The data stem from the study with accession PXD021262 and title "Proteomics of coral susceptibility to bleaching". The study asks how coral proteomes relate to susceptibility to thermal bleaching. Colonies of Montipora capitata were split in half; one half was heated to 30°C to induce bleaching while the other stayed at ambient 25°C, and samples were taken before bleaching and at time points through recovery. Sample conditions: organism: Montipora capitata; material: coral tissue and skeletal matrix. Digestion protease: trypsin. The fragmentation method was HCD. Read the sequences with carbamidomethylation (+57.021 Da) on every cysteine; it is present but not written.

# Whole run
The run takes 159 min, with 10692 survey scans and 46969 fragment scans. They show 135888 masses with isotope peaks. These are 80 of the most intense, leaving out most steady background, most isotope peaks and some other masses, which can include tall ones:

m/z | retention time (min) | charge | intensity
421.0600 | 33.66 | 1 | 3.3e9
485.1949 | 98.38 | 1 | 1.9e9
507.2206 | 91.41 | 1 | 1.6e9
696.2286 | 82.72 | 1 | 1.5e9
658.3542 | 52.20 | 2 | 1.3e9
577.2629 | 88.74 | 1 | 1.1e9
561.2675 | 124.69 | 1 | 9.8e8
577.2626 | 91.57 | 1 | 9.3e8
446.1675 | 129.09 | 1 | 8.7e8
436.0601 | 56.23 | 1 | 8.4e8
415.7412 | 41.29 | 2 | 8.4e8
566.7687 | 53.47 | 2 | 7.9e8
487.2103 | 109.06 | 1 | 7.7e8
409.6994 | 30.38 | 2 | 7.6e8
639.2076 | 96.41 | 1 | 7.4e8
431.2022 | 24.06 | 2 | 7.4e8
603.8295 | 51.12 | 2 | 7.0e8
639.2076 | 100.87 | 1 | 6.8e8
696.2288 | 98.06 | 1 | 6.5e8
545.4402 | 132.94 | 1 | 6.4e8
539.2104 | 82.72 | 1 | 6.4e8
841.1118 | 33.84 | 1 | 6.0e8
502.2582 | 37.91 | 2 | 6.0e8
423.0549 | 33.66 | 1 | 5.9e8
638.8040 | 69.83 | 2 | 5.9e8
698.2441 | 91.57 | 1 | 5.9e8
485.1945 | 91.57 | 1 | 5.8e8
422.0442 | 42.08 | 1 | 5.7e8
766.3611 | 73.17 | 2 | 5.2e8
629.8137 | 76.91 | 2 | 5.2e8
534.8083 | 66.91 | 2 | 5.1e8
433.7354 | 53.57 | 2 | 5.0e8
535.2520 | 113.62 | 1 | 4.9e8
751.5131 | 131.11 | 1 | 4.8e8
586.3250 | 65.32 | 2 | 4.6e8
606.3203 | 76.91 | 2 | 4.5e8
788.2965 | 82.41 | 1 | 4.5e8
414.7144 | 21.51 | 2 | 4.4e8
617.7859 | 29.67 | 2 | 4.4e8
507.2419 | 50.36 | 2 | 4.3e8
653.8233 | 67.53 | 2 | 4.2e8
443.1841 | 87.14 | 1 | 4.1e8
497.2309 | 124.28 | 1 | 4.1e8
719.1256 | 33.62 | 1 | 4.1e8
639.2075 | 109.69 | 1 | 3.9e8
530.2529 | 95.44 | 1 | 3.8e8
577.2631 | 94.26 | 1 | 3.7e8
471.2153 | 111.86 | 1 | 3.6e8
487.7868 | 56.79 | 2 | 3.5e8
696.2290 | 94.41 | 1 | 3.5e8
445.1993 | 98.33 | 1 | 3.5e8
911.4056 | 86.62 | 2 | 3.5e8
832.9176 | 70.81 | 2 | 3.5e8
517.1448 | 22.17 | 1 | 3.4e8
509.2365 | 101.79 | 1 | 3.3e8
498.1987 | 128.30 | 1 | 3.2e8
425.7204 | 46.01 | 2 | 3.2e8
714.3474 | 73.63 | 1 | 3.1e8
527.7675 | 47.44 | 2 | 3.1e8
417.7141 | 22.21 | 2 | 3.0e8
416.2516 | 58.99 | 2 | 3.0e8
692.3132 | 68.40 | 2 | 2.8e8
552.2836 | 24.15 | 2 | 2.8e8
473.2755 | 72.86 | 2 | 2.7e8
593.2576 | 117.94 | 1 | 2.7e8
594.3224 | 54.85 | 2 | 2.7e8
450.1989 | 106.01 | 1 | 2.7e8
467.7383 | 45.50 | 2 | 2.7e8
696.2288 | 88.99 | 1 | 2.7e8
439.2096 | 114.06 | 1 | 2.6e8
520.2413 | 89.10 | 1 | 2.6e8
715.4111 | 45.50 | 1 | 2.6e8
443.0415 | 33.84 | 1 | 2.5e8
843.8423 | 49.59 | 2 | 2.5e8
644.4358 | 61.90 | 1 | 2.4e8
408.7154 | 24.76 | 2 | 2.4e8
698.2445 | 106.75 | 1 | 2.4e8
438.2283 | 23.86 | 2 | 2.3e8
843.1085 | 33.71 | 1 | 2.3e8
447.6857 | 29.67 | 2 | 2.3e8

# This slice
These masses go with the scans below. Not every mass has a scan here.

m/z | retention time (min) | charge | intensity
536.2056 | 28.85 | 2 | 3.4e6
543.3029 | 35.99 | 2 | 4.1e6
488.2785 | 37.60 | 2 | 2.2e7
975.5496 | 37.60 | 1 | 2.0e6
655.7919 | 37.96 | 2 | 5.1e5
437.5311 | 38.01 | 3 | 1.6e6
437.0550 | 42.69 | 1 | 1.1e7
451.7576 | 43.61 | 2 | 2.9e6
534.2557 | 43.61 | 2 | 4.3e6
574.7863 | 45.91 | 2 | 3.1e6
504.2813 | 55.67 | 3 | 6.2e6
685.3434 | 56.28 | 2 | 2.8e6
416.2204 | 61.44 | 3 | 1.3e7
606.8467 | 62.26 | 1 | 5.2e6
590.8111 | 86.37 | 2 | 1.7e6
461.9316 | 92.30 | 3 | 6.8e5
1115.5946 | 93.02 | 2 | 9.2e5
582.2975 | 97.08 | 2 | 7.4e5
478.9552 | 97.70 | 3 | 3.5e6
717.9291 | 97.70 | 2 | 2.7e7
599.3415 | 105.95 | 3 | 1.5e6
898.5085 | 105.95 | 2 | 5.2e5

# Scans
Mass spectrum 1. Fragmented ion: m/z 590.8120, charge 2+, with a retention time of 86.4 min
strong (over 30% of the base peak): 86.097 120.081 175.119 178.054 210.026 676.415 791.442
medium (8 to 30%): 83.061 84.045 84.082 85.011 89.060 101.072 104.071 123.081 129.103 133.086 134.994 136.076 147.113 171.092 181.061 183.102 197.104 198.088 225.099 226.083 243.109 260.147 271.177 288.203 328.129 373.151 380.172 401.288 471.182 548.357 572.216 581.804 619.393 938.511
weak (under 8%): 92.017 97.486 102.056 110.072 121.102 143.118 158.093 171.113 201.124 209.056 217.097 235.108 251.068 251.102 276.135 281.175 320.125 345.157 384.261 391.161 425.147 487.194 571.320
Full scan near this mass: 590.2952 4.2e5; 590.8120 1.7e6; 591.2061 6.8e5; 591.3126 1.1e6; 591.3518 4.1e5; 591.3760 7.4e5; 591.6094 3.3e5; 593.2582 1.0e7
Ion assignments: 175.119 = y1 | 288.203 = y2 | 401.288 = y3 | 548.357 = y4 | 619.393 = y5 | 676.415 = y6 | 791.442 = y7 | 938.511 = y8 | 243.109 = b2 | 158.093 = y1-NH3 | 271.177 = y2-NH3 | 384.261 = y3-NH3 | 225.099 = b2-H2O | 226.083 = b2-NH3 | 373.151 = b3-NH3 | 487.194 = b4-H2O | 101.072 = a1 | 581.804 = parent-H2O²⁺ | 276.135 = internal GAF | 320.125 = internal FDG | 391.161 = internal FDGA | 84.045 = immonium Q-NH3 | 86.097 = immonium L/I | 120.081 = immonium F
First choice: QNFDGAFLLR, 0.99

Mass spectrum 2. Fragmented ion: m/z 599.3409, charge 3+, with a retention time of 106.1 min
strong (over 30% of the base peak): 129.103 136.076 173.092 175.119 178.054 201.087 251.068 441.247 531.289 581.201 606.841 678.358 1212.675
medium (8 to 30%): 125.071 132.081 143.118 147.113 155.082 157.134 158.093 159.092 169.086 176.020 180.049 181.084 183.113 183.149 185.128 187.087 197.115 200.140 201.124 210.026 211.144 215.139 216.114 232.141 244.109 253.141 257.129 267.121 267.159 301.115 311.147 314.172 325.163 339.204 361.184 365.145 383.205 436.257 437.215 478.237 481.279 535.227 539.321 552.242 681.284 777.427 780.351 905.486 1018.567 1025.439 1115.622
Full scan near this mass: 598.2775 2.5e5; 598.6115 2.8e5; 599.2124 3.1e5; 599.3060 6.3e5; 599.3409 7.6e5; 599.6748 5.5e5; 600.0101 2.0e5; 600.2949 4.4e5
Ion assignments: 175.119 = y1 | 232.141 = y2 | 361.184 = y3 | 531.289 = y5 | 678.358 = y6 | 777.427 = y7 | 905.486 = y8 | 1018.567 = y9 | 1115.622 = y10 | 1212.675 = y11 | 606.841 = y11²⁺ | 201.087 = b2 | 314.172 = b3 | 158.093 = y1-NH3 | 173.092 = a2 | 339.204 = internal PIQ | 436.257 = internal PPIQ
First choice: AELAAKPPIQVFGIEGR, 0.99

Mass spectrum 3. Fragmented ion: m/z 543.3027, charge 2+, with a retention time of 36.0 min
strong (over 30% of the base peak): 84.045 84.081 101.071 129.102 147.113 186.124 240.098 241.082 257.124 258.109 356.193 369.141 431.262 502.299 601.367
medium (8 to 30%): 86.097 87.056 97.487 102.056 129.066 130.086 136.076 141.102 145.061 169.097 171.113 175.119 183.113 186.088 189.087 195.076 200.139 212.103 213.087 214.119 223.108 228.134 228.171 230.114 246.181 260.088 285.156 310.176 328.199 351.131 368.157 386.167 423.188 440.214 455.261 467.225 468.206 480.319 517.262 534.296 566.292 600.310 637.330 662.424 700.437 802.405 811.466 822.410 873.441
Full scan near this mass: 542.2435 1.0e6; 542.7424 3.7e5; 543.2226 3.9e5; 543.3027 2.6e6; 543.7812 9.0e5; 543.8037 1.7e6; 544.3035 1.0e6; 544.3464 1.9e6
Ion assignments: 147.113 = y1 | 246.181 = y2 | 431.262 = y4 | 502.299 = y5 | 601.367 = y6 | 700.437 = y7 | 258.109 = b2 | 386.167 = b3 | 129.102 = y1-H2O | 130.086 = y1-NH3 | 228.171 = y2-H2O | 811.466 = y8-NH3 | 240.098 = b2-H2O | 241.082 = b2-NH3 | 368.157 = b3-H2O | 369.141 = b3-NH3 | 467.225 = b4-H2O | 468.206 = b4-NH3 | 566.292 = b5-H2O | 637.330 = b6-H2O | 822.410 = b8-H2O | 101.071 = a1 | 230.114 = a2 | 534.296 = parent-H2O²⁺ | 129.066 = internal AG | 171.113 = internal VA | 186.088 = internal GQ | 200.139 = internal QV-CO | 228.134 = internal QV | 257.124 = internal AGQ | 285.156 = internal GQV | 356.193 = internal VAGQ | 84.045 = immonium E-H2O | 84.081 = immonium K-NH3 | 102.056 = immonium E
First choice: QEQVVAGQVK, 0.99

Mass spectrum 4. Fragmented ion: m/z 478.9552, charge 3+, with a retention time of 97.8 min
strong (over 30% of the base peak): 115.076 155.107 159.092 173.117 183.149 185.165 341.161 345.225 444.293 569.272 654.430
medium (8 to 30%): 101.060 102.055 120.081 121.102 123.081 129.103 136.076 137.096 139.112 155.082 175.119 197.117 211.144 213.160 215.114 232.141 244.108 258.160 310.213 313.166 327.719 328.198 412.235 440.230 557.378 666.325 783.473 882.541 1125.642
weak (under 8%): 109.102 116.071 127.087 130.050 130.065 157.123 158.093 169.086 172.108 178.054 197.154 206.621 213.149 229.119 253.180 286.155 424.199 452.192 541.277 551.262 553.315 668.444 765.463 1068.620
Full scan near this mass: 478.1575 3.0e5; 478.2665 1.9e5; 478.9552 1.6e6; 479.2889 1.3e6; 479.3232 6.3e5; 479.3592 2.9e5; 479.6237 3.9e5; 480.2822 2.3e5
Ion assignments: 175.119 = y1 | 232.141 = y2 | 345.225 = y3 | 173.117 = y3²⁺ | 444.293 = y4 | 557.378 = y5 | 654.430 = y6 | 327.719 = y6²⁺ | 783.473 = y7 | 882.541 = y8 | 1068.620 = y9 | 1125.642 = y10 | 213.160 = b2 | 310.213 = b3 | 553.315 = b5 | 158.093 = y1-NH3 | 215.114 = y2-NH3 | 328.198 = y3-NH3 | 765.463 = y7-H2O | 185.165 = a2 | 127.087 = internal PG-CO | 155.082 = internal PG | 183.149 = internal PI-CO | 211.144 = internal PI | 229.119 = internal VE | 244.108 = internal GW | 258.160 = internal WV-CO | 286.155 = internal WV | 341.161 = internal PGW | 440.230 = internal VPGW | 569.272 = internal PGWVE | 666.325 = internal PGWVEP | 102.055 = immonium E | 159.092 = immonium W
First choice: LVPGWVEPIVIGR, 0.99

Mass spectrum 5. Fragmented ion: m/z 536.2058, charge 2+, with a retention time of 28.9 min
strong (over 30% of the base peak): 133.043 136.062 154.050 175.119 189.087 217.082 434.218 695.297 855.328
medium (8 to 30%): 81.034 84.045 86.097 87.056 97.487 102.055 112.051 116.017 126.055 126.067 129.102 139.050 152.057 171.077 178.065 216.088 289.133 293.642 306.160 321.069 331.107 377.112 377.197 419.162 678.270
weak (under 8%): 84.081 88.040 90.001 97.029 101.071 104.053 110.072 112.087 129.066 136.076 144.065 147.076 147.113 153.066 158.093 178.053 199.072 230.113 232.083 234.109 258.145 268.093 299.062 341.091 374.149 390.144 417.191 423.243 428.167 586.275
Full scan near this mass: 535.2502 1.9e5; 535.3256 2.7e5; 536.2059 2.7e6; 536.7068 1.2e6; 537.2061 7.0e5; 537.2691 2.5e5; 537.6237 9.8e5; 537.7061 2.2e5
Ion assignments: 175.119 = y1 | 306.160 = y2 | 377.197 = y3 | 434.218 = y4 | 695.297 = y6 | 855.328 = y7 | 428.167 = y7²⁺ | 217.082 = b2 | 377.112 = b3 | 158.093 = y1-NH3 | 289.133 = y2-NH3 | 417.191 = y4-NH3 | 678.270 = y6-NH3 | 419.162 = y7-H2O²⁺ | 199.072 = b2-H2O | 189.087 = a2 | 101.071 = internal GA-CO | 129.066 = internal GA | 230.113 = internal TGA | 321.069 = internal CC | 390.144 = internal CTGA | 84.045 = immonium E-H2O | 102.055 = immonium E | 104.053 = immonium M | 112.087 = immonium R-NH3 | 133.043 = immonium C(cam)
First choice: SECCTGAMR, 0.99

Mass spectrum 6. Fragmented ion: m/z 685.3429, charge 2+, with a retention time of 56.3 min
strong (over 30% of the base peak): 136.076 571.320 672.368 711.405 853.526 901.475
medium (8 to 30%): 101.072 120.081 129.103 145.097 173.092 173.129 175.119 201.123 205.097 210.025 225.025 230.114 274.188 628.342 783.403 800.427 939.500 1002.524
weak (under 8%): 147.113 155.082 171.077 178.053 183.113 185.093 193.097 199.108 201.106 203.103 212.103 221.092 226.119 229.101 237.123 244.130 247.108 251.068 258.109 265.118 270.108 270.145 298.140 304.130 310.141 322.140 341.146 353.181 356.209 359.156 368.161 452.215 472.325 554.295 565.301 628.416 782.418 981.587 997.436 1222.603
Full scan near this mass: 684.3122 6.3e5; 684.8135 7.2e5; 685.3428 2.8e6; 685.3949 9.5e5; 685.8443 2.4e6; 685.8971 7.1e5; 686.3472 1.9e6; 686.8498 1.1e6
Ion assignments: 175.119 = y1 | 274.188 = y2 | 571.320 = y5 | 672.368 = y6 | 800.427 = y7 | 901.475 = y8 | 1002.524 = y9 | 1222.603 = y11 | 205.097 = b2 | 368.161 = b3 | 554.295 = y5-NH3 | 782.418 = y7-H2O | 783.403 = y7-NH3 | 185.093 = internal TT-H2O | 193.097 = internal GY-CO | 199.108 = internal TP | 203.103 = internal TT | 212.103 = internal TQ-H2O | 221.092 = internal GY | 230.114 = internal TQ | 237.123 = internal YT-CO | 247.108 = internal YT-H2O | 265.118 = internal YT | 270.145 = internal TPA | 298.140 = internal PAE | 304.130 = internal GYT-H2O | 322.140 = internal GYT | 101.072 = immonium Q | 120.081 = immonium F | 136.076 = immonium Y
First choice: FGYTTQTPAEVR, 0.99

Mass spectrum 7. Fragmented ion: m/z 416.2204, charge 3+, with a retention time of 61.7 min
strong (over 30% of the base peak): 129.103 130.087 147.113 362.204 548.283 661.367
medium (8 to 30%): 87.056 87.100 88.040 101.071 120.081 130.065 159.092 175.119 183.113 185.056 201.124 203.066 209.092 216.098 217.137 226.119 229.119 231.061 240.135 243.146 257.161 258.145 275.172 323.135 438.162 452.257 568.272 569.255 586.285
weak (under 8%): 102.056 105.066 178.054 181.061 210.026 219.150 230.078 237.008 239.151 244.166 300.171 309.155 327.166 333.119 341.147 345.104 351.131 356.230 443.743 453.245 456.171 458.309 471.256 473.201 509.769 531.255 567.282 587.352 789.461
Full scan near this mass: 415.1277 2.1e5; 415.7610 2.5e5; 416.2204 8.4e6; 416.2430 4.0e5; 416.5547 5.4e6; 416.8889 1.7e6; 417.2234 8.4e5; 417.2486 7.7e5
Ion assignments: 147.113 = y1 | 275.172 = y2 | 362.204 = y3 | 548.283 = y4 | 661.367 = y5 | 789.461 = y6 | 452.257 = y7²⁺ | 509.769 = y8²⁺ | 567.282 = y9²⁺ | 229.119 = b2 | 586.285 = b5 | 129.103 = y1-H2O | 130.087 = y1-NH3 | 257.161 = y2-H2O | 258.145 = y2-NH3 | 531.255 = y4-NH3 | 443.743 = y7-NH3²⁺ | 568.272 = b5-H2O | 569.255 = b5-NH3 | 201.124 = a2 | 203.066 = internal DD-CO | 216.098 = internal SQ | 230.078 = internal DN | 231.061 = internal DD | 243.146 = internal NK | 300.171 = internal LW | 345.104 = internal DDN | 356.230 = internal NKL | 471.256 = internal DNKL | 473.201 = internal DDNK | 87.056 = immonium N | 88.040 = immonium D | 101.071 = immonium Q | 159.092 = immonium W
First choice: LDDNKLWSQK, 0.99

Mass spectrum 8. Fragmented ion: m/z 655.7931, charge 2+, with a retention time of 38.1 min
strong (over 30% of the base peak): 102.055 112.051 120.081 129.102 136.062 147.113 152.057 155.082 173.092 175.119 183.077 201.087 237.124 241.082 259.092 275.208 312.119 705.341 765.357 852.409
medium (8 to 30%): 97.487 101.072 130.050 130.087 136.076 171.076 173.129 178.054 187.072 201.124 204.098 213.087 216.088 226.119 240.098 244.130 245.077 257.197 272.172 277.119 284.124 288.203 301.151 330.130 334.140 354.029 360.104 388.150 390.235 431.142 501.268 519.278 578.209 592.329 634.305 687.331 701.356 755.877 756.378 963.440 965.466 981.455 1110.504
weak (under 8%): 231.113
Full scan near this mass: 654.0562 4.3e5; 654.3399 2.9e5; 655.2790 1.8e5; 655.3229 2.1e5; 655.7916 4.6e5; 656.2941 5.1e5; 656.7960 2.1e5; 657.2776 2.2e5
Ion assignments: 147.113 = y1 | 275.208 = y2 | 390.235 = y3 | 519.278 = y4 | 634.305 = y5 | 705.341 = y6 | 852.409 = y7 | 981.455 = y8 | 1110.504 = y9 | 201.087 = b2 | 330.130 = b3 | 129.102 = y1-H2O | 130.087 = y1-NH3 | 257.197 = y2-H2O | 501.268 = y4-H2O | 687.331 = y6-H2O | 963.440 = y8-H2O | 183.077 = b2-H2O | 312.119 = b3-H2O | 102.055 = a1 | 173.092 = a2 | 187.072 = internal AD | 241.082 = internal EE-H2O | 244.130 = internal DK | 245.077 = internal DE | 259.092 = internal EE | 277.119 = internal EF | 334.140 = internal FAD | 360.104 = internal DED | 431.142 = internal ADED | 120.081 = immonium F
First choice: EAEEFADEDKK, 0.99

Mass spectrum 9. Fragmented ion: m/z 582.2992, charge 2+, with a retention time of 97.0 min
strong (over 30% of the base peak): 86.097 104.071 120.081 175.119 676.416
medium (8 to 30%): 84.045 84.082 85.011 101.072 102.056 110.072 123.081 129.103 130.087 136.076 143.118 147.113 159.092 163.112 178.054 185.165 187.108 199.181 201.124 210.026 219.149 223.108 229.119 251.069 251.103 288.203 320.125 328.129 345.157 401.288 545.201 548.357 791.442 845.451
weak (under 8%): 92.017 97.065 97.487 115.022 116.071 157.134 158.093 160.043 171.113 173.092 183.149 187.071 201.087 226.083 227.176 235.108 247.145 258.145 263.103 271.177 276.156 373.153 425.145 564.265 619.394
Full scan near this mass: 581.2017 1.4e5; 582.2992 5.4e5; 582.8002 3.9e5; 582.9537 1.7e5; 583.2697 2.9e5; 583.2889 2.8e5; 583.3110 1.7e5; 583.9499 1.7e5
Compared with scan 1, the neutral mass is about 17.03 Da lighter. The peaks in common include that scan's y1, y2, y3, y4, y5, y6 and y7. Shifted by that mass: that scan's b2 to 226.083.
Ion assignments: 175.119 = y1 | 288.203 = y2 | 401.288 = y3 | 548.357 = y4 | 619.394 = y5 | 676.416 = y6 | 791.442 = y7 | 226.083 = b2 | 373.153 = b3 | 545.201 = b5 | 158.093 = y1-NH3 | 271.177 = y2-NH3 | 84.045 = a1 | 345.157 = a3 | 199.181 = internal LL-CO | 227.176 = internal LL | 235.108 = internal FD-CO | 263.103 = internal FD | 320.125 = internal FDG | 86.097 = immonium L/I | 101.072 = immonium Q | 120.081 = immonium F
First choice: (-17.03)-QNFDGAFLLR, 0.99

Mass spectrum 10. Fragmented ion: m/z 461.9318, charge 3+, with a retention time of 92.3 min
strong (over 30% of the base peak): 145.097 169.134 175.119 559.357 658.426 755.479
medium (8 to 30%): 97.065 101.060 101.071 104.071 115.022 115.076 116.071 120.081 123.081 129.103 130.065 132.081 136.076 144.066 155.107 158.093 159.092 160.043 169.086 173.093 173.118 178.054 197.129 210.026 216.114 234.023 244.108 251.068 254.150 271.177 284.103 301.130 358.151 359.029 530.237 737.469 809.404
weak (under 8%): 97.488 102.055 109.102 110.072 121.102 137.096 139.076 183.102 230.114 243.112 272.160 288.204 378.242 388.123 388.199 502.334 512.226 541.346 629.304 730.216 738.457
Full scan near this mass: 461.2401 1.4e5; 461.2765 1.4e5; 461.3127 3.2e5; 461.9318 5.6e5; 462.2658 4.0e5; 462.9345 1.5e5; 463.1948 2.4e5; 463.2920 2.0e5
Ion assignments: 175.119 = y1 | 288.204 = y2 | 502.334 = y4 | 559.357 = y5 | 658.426 = y6 | 755.479 = y7 | 378.242 = y7²⁺ | 173.093 = b2 | 230.114 = b3 | 530.237 = b5 | 629.304 = b6 | 158.093 = y1-NH3 | 271.177 = y2-NH3 | 541.346 = y5-H2O | 737.469 = y7-H2O | 738.457 = y7-NH3 | 512.226 = b5-H2O | 145.097 = a2 | 169.134 = internal VP-CO | 197.129 = internal VP | 216.114 = internal GW-CO | 244.108 = internal GW | 254.150 = internal PVG | 272.160 = internal GTL | 301.130 = internal WN | 358.151 = internal GWN | 159.092 = immonium W
First choice: TAGWNVPVGTLLR, 0.99

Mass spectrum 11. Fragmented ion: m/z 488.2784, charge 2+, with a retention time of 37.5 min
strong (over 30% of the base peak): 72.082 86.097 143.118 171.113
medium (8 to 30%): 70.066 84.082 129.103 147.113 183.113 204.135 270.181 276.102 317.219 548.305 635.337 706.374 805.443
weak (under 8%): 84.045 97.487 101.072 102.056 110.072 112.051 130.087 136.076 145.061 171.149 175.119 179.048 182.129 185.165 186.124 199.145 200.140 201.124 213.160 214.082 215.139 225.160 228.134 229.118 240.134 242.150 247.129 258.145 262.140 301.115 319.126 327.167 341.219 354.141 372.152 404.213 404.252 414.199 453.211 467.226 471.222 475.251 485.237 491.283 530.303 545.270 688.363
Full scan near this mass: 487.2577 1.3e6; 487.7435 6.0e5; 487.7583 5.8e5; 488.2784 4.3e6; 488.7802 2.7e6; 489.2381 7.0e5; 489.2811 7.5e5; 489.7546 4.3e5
Ion assignments: 147.113 = y1 | 204.135 = y2 | 317.219 = y3 | 404.252 = y4 | 491.283 = y5 | 548.305 = y6 | 635.337 = y7 | 706.374 = y8 | 805.443 = y9 | 171.113 = b2 | 270.181 = b3 | 341.219 = b4 | 129.103 = y1-H2O | 130.087 = y1-NH3 | 186.124 = y2-H2O | 688.363 = y8-H2O | 143.118 = a2 | 145.061 = internal SG | 171.149 = internal VV-CO | 183.113 = internal SL-H2O | 199.145 = internal VV | 201.124 = internal SL | 240.134 = internal VAS-H2O | 258.145 = internal VAS | 319.126 = internal SGSS | 72.082 = immonium V | 84.082 = immonium K-NH3 | 86.097 = immonium L/I
First choice: AVVASGSSLGK, 0.99

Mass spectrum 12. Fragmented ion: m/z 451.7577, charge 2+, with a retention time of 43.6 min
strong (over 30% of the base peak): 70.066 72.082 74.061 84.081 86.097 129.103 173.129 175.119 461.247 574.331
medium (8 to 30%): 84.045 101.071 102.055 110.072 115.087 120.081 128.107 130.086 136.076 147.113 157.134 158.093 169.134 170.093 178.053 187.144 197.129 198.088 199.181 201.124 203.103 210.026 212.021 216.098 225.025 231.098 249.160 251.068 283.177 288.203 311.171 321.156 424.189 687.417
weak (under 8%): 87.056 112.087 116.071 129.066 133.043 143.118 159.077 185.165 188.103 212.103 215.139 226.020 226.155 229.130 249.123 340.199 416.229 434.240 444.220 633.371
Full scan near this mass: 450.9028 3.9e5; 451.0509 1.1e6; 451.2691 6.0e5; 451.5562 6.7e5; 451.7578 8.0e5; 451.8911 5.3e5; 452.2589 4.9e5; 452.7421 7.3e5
Ion assignments: 175.119 = y1 | 461.247 = y4 | 574.331 = y5 | 687.417 = y6 | 216.098 = b3 | 158.093 = y1-NH3 | 229.130 = y2-NH3 | 444.220 = y4-NH3 | 198.088 = b3-H2O | 311.171 = b4-H2O | 87.056 = a2 | 188.103 = a3 | 74.061 = immonium T | 86.097 = immonium L/I | 112.087 = immonium R-NH3
First choice: GGTLINTAR, 0.99

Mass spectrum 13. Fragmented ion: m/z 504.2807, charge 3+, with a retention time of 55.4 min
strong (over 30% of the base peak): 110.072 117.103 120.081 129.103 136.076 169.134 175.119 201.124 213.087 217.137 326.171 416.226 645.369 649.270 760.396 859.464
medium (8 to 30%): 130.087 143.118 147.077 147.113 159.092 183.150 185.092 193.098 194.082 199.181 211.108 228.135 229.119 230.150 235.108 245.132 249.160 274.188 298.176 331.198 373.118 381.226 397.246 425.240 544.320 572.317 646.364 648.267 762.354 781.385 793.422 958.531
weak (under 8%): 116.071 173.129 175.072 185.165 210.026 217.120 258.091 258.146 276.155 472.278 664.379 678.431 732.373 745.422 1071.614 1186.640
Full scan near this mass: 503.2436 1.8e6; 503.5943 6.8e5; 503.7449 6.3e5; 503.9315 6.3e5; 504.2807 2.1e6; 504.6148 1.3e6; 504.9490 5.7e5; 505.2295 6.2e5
Ion assignments: 175.119 = y1 | 416.226 = y4 | 544.320 = y5 | 645.369 = y6 | 760.396 = y7 | 859.464 = y8 | 958.531 = y9 | 1071.614 = y10 | 1186.640 = y11 | 228.135 = b2 | 211.108 = b2-NH3 | 326.171 = internal PDL | 425.240 = internal PDLV
First choice: VQPDLVVDTKPSGR, 0.99

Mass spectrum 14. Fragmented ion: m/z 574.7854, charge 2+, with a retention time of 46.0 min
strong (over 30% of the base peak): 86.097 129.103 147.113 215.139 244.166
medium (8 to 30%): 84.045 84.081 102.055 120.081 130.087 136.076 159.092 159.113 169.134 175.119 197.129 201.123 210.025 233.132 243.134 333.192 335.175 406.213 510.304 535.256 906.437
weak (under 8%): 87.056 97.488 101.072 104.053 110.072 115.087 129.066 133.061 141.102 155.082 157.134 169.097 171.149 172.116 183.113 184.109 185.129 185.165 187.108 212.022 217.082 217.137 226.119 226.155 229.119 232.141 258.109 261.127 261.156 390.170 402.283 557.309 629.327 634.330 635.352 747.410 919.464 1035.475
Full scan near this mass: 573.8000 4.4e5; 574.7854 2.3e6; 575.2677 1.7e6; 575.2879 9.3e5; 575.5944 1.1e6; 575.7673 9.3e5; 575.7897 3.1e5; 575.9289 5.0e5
Ion assignments: 147.113 = y1 | 335.175 = y3 | 406.213 = y4 | 535.256 = y5 | 634.330 = y6 | 906.437 = y9 | 1035.475 = y10 | 243.134 = b2 | 129.103 = y1-H2O | 130.087 = y1-NH3 | 261.127 = y2-NH3 | 215.139 = a2 | 258.109 = internal EAG | 84.045 = immonium E-H2O | 84.081 = immonium K-NH3 | 86.097 = immonium L/I | 87.056 = immonium N | 102.055 = immonium E | 104.053 = immonium M
First choice: LEGTNVEAGMK, 0.99

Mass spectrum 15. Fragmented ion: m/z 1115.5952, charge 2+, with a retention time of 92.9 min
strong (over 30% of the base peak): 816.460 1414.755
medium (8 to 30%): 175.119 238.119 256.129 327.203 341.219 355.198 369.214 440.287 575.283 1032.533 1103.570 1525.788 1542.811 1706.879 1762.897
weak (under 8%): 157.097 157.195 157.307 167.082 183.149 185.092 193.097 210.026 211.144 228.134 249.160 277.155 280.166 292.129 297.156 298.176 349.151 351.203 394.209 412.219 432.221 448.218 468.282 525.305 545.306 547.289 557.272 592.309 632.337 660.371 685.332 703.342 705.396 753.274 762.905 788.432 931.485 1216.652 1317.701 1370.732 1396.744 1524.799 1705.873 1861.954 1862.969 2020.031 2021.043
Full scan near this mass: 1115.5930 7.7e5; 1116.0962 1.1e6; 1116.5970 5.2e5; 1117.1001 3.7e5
Ion assignments: 175.119 = y1 | 432.221 = y3 | 545.306 = y4 | 632.337 = y5 | 816.460 = y7 | 931.485 = y8 | 1032.533 = y9 | 1103.570 = y10 | 1216.652 = y11 | 1317.701 = y12 | 1414.755 = y13 | 1542.811 = y14 | 1705.873 = y15 | 1762.897 = y16 | 1861.954 = y17 | 2020.031 = y19 | 211.144 = b2 | 298.176 = b3 | 369.214 = b4 | 468.282 = b5 | 525.305 = b6 | 1396.744 = y13-H2O | 1524.799 = y14-H2O | 1525.788 = y14-NH3 | 762.905 = y14-H2O²⁺ | 280.166 = b3-H2O | 351.203 = b4-H2O | 183.149 = a2 | 341.219 = a4 | 440.287 = a5 | 157.097 = internal VG | 167.082 = internal PS-H2O | 185.092 = internal PS | 228.134 = internal AVG | 238.119 = internal PSA-H2O | 256.129 = internal PSA | 292.129 = internal YQ | 349.151 = internal GYQ | 355.198 = internal PSAV | 412.219 = internal PSAVG | 448.218 = internal VGYQ | 575.283 = internal PSAVGY | 1706.879 = y15 13C | 1862.969 = y17 13C | 2021.043 = y19 13C
First choice: IPSAVGYQPTLATDLASLQER, 0.99

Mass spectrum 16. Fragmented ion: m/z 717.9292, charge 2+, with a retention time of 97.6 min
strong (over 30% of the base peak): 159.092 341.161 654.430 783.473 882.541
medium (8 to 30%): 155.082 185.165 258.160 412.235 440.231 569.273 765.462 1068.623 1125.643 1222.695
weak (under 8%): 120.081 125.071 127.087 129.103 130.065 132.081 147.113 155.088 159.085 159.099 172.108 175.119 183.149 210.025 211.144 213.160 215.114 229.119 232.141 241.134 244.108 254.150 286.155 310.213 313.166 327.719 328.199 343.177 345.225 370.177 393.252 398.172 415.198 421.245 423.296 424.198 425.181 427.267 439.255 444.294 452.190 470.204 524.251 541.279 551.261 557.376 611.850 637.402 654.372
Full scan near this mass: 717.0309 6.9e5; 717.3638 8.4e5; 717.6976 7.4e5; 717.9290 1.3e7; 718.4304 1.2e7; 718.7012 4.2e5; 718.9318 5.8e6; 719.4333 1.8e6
Same neutral mass as scan 4, in a different charge state and at about the same time. Recurring here: that scan's y4, y5, y6, y6²⁺, y7, y8, y9 and y10.
Ion assignments: 175.119 = y1 | 232.141 = y2 | 345.225 = y3 | 444.294 = y4 | 557.376 = y5 | 654.430 = y6 | 327.719 = y6²⁺ | 783.473 = y7 | 882.541 = y8 | 1068.623 = y9 | 1125.643 = y10 | 1222.695 = y11 | 611.850 = y11²⁺ | 213.160 = b2 | 310.213 = b3 | 215.114 = y2-NH3 | 328.199 = y3-NH3 | 427.267 = y4-NH3 | 637.402 = y6-NH3 | 765.462 = y7-H2O | 185.165 = a2 | 127.087 = internal PG-CO | 155.082 = internal PG | 183.149 = internal PI-CO | 211.144 = internal PI | 229.119 = internal VE | 244.108 = internal GW | 254.150 = internal VPG | 258.160 = internal WV-CO | 286.155 = internal WV | 341.161 = internal PGW | 343.177 = internal GWV | 415.198 = internal WVE | 423.296 = internal PIVI | 439.255 = internal VEPI | 440.231 = internal VPGW | 569.273 = internal PGWVE | 159.092 = immonium W
First choice: LVPGWVEPIVIGR, 0.99

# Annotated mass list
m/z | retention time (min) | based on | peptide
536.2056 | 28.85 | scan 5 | SECCTGAMR
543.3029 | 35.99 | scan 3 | QEQVVAGQVK
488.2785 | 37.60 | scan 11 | AVVASGSSLGK
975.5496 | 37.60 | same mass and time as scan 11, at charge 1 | AVVASGSSLGK
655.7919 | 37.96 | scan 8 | EAEEFADEDKK
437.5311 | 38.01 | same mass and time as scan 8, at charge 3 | EAEEFADEDKK
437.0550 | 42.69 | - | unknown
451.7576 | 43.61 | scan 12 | GGTLINTAR
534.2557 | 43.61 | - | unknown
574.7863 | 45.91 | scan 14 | LEGTNVEAGMK
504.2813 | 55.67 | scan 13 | VQPDLVVDTKPSGR
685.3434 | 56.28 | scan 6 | FGYTTQTPAEVR
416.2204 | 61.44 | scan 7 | LDDNKLWSQK
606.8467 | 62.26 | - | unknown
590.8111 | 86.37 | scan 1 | QNFDGAFLLR
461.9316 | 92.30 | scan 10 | TAGWNVPVGTLLR
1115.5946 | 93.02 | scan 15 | IPSAVGYQPTLATDLASLQER
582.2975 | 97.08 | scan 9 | (-17.03)-QNFDGAFLLR
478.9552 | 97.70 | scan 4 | LVPGWVEPIVIGR
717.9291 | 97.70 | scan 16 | LVPGWVEPIVIGR
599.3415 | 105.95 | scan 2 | AELAAKPPIQVFGIEGR
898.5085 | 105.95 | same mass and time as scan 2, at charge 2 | AELAAKPPIQVFGIEGR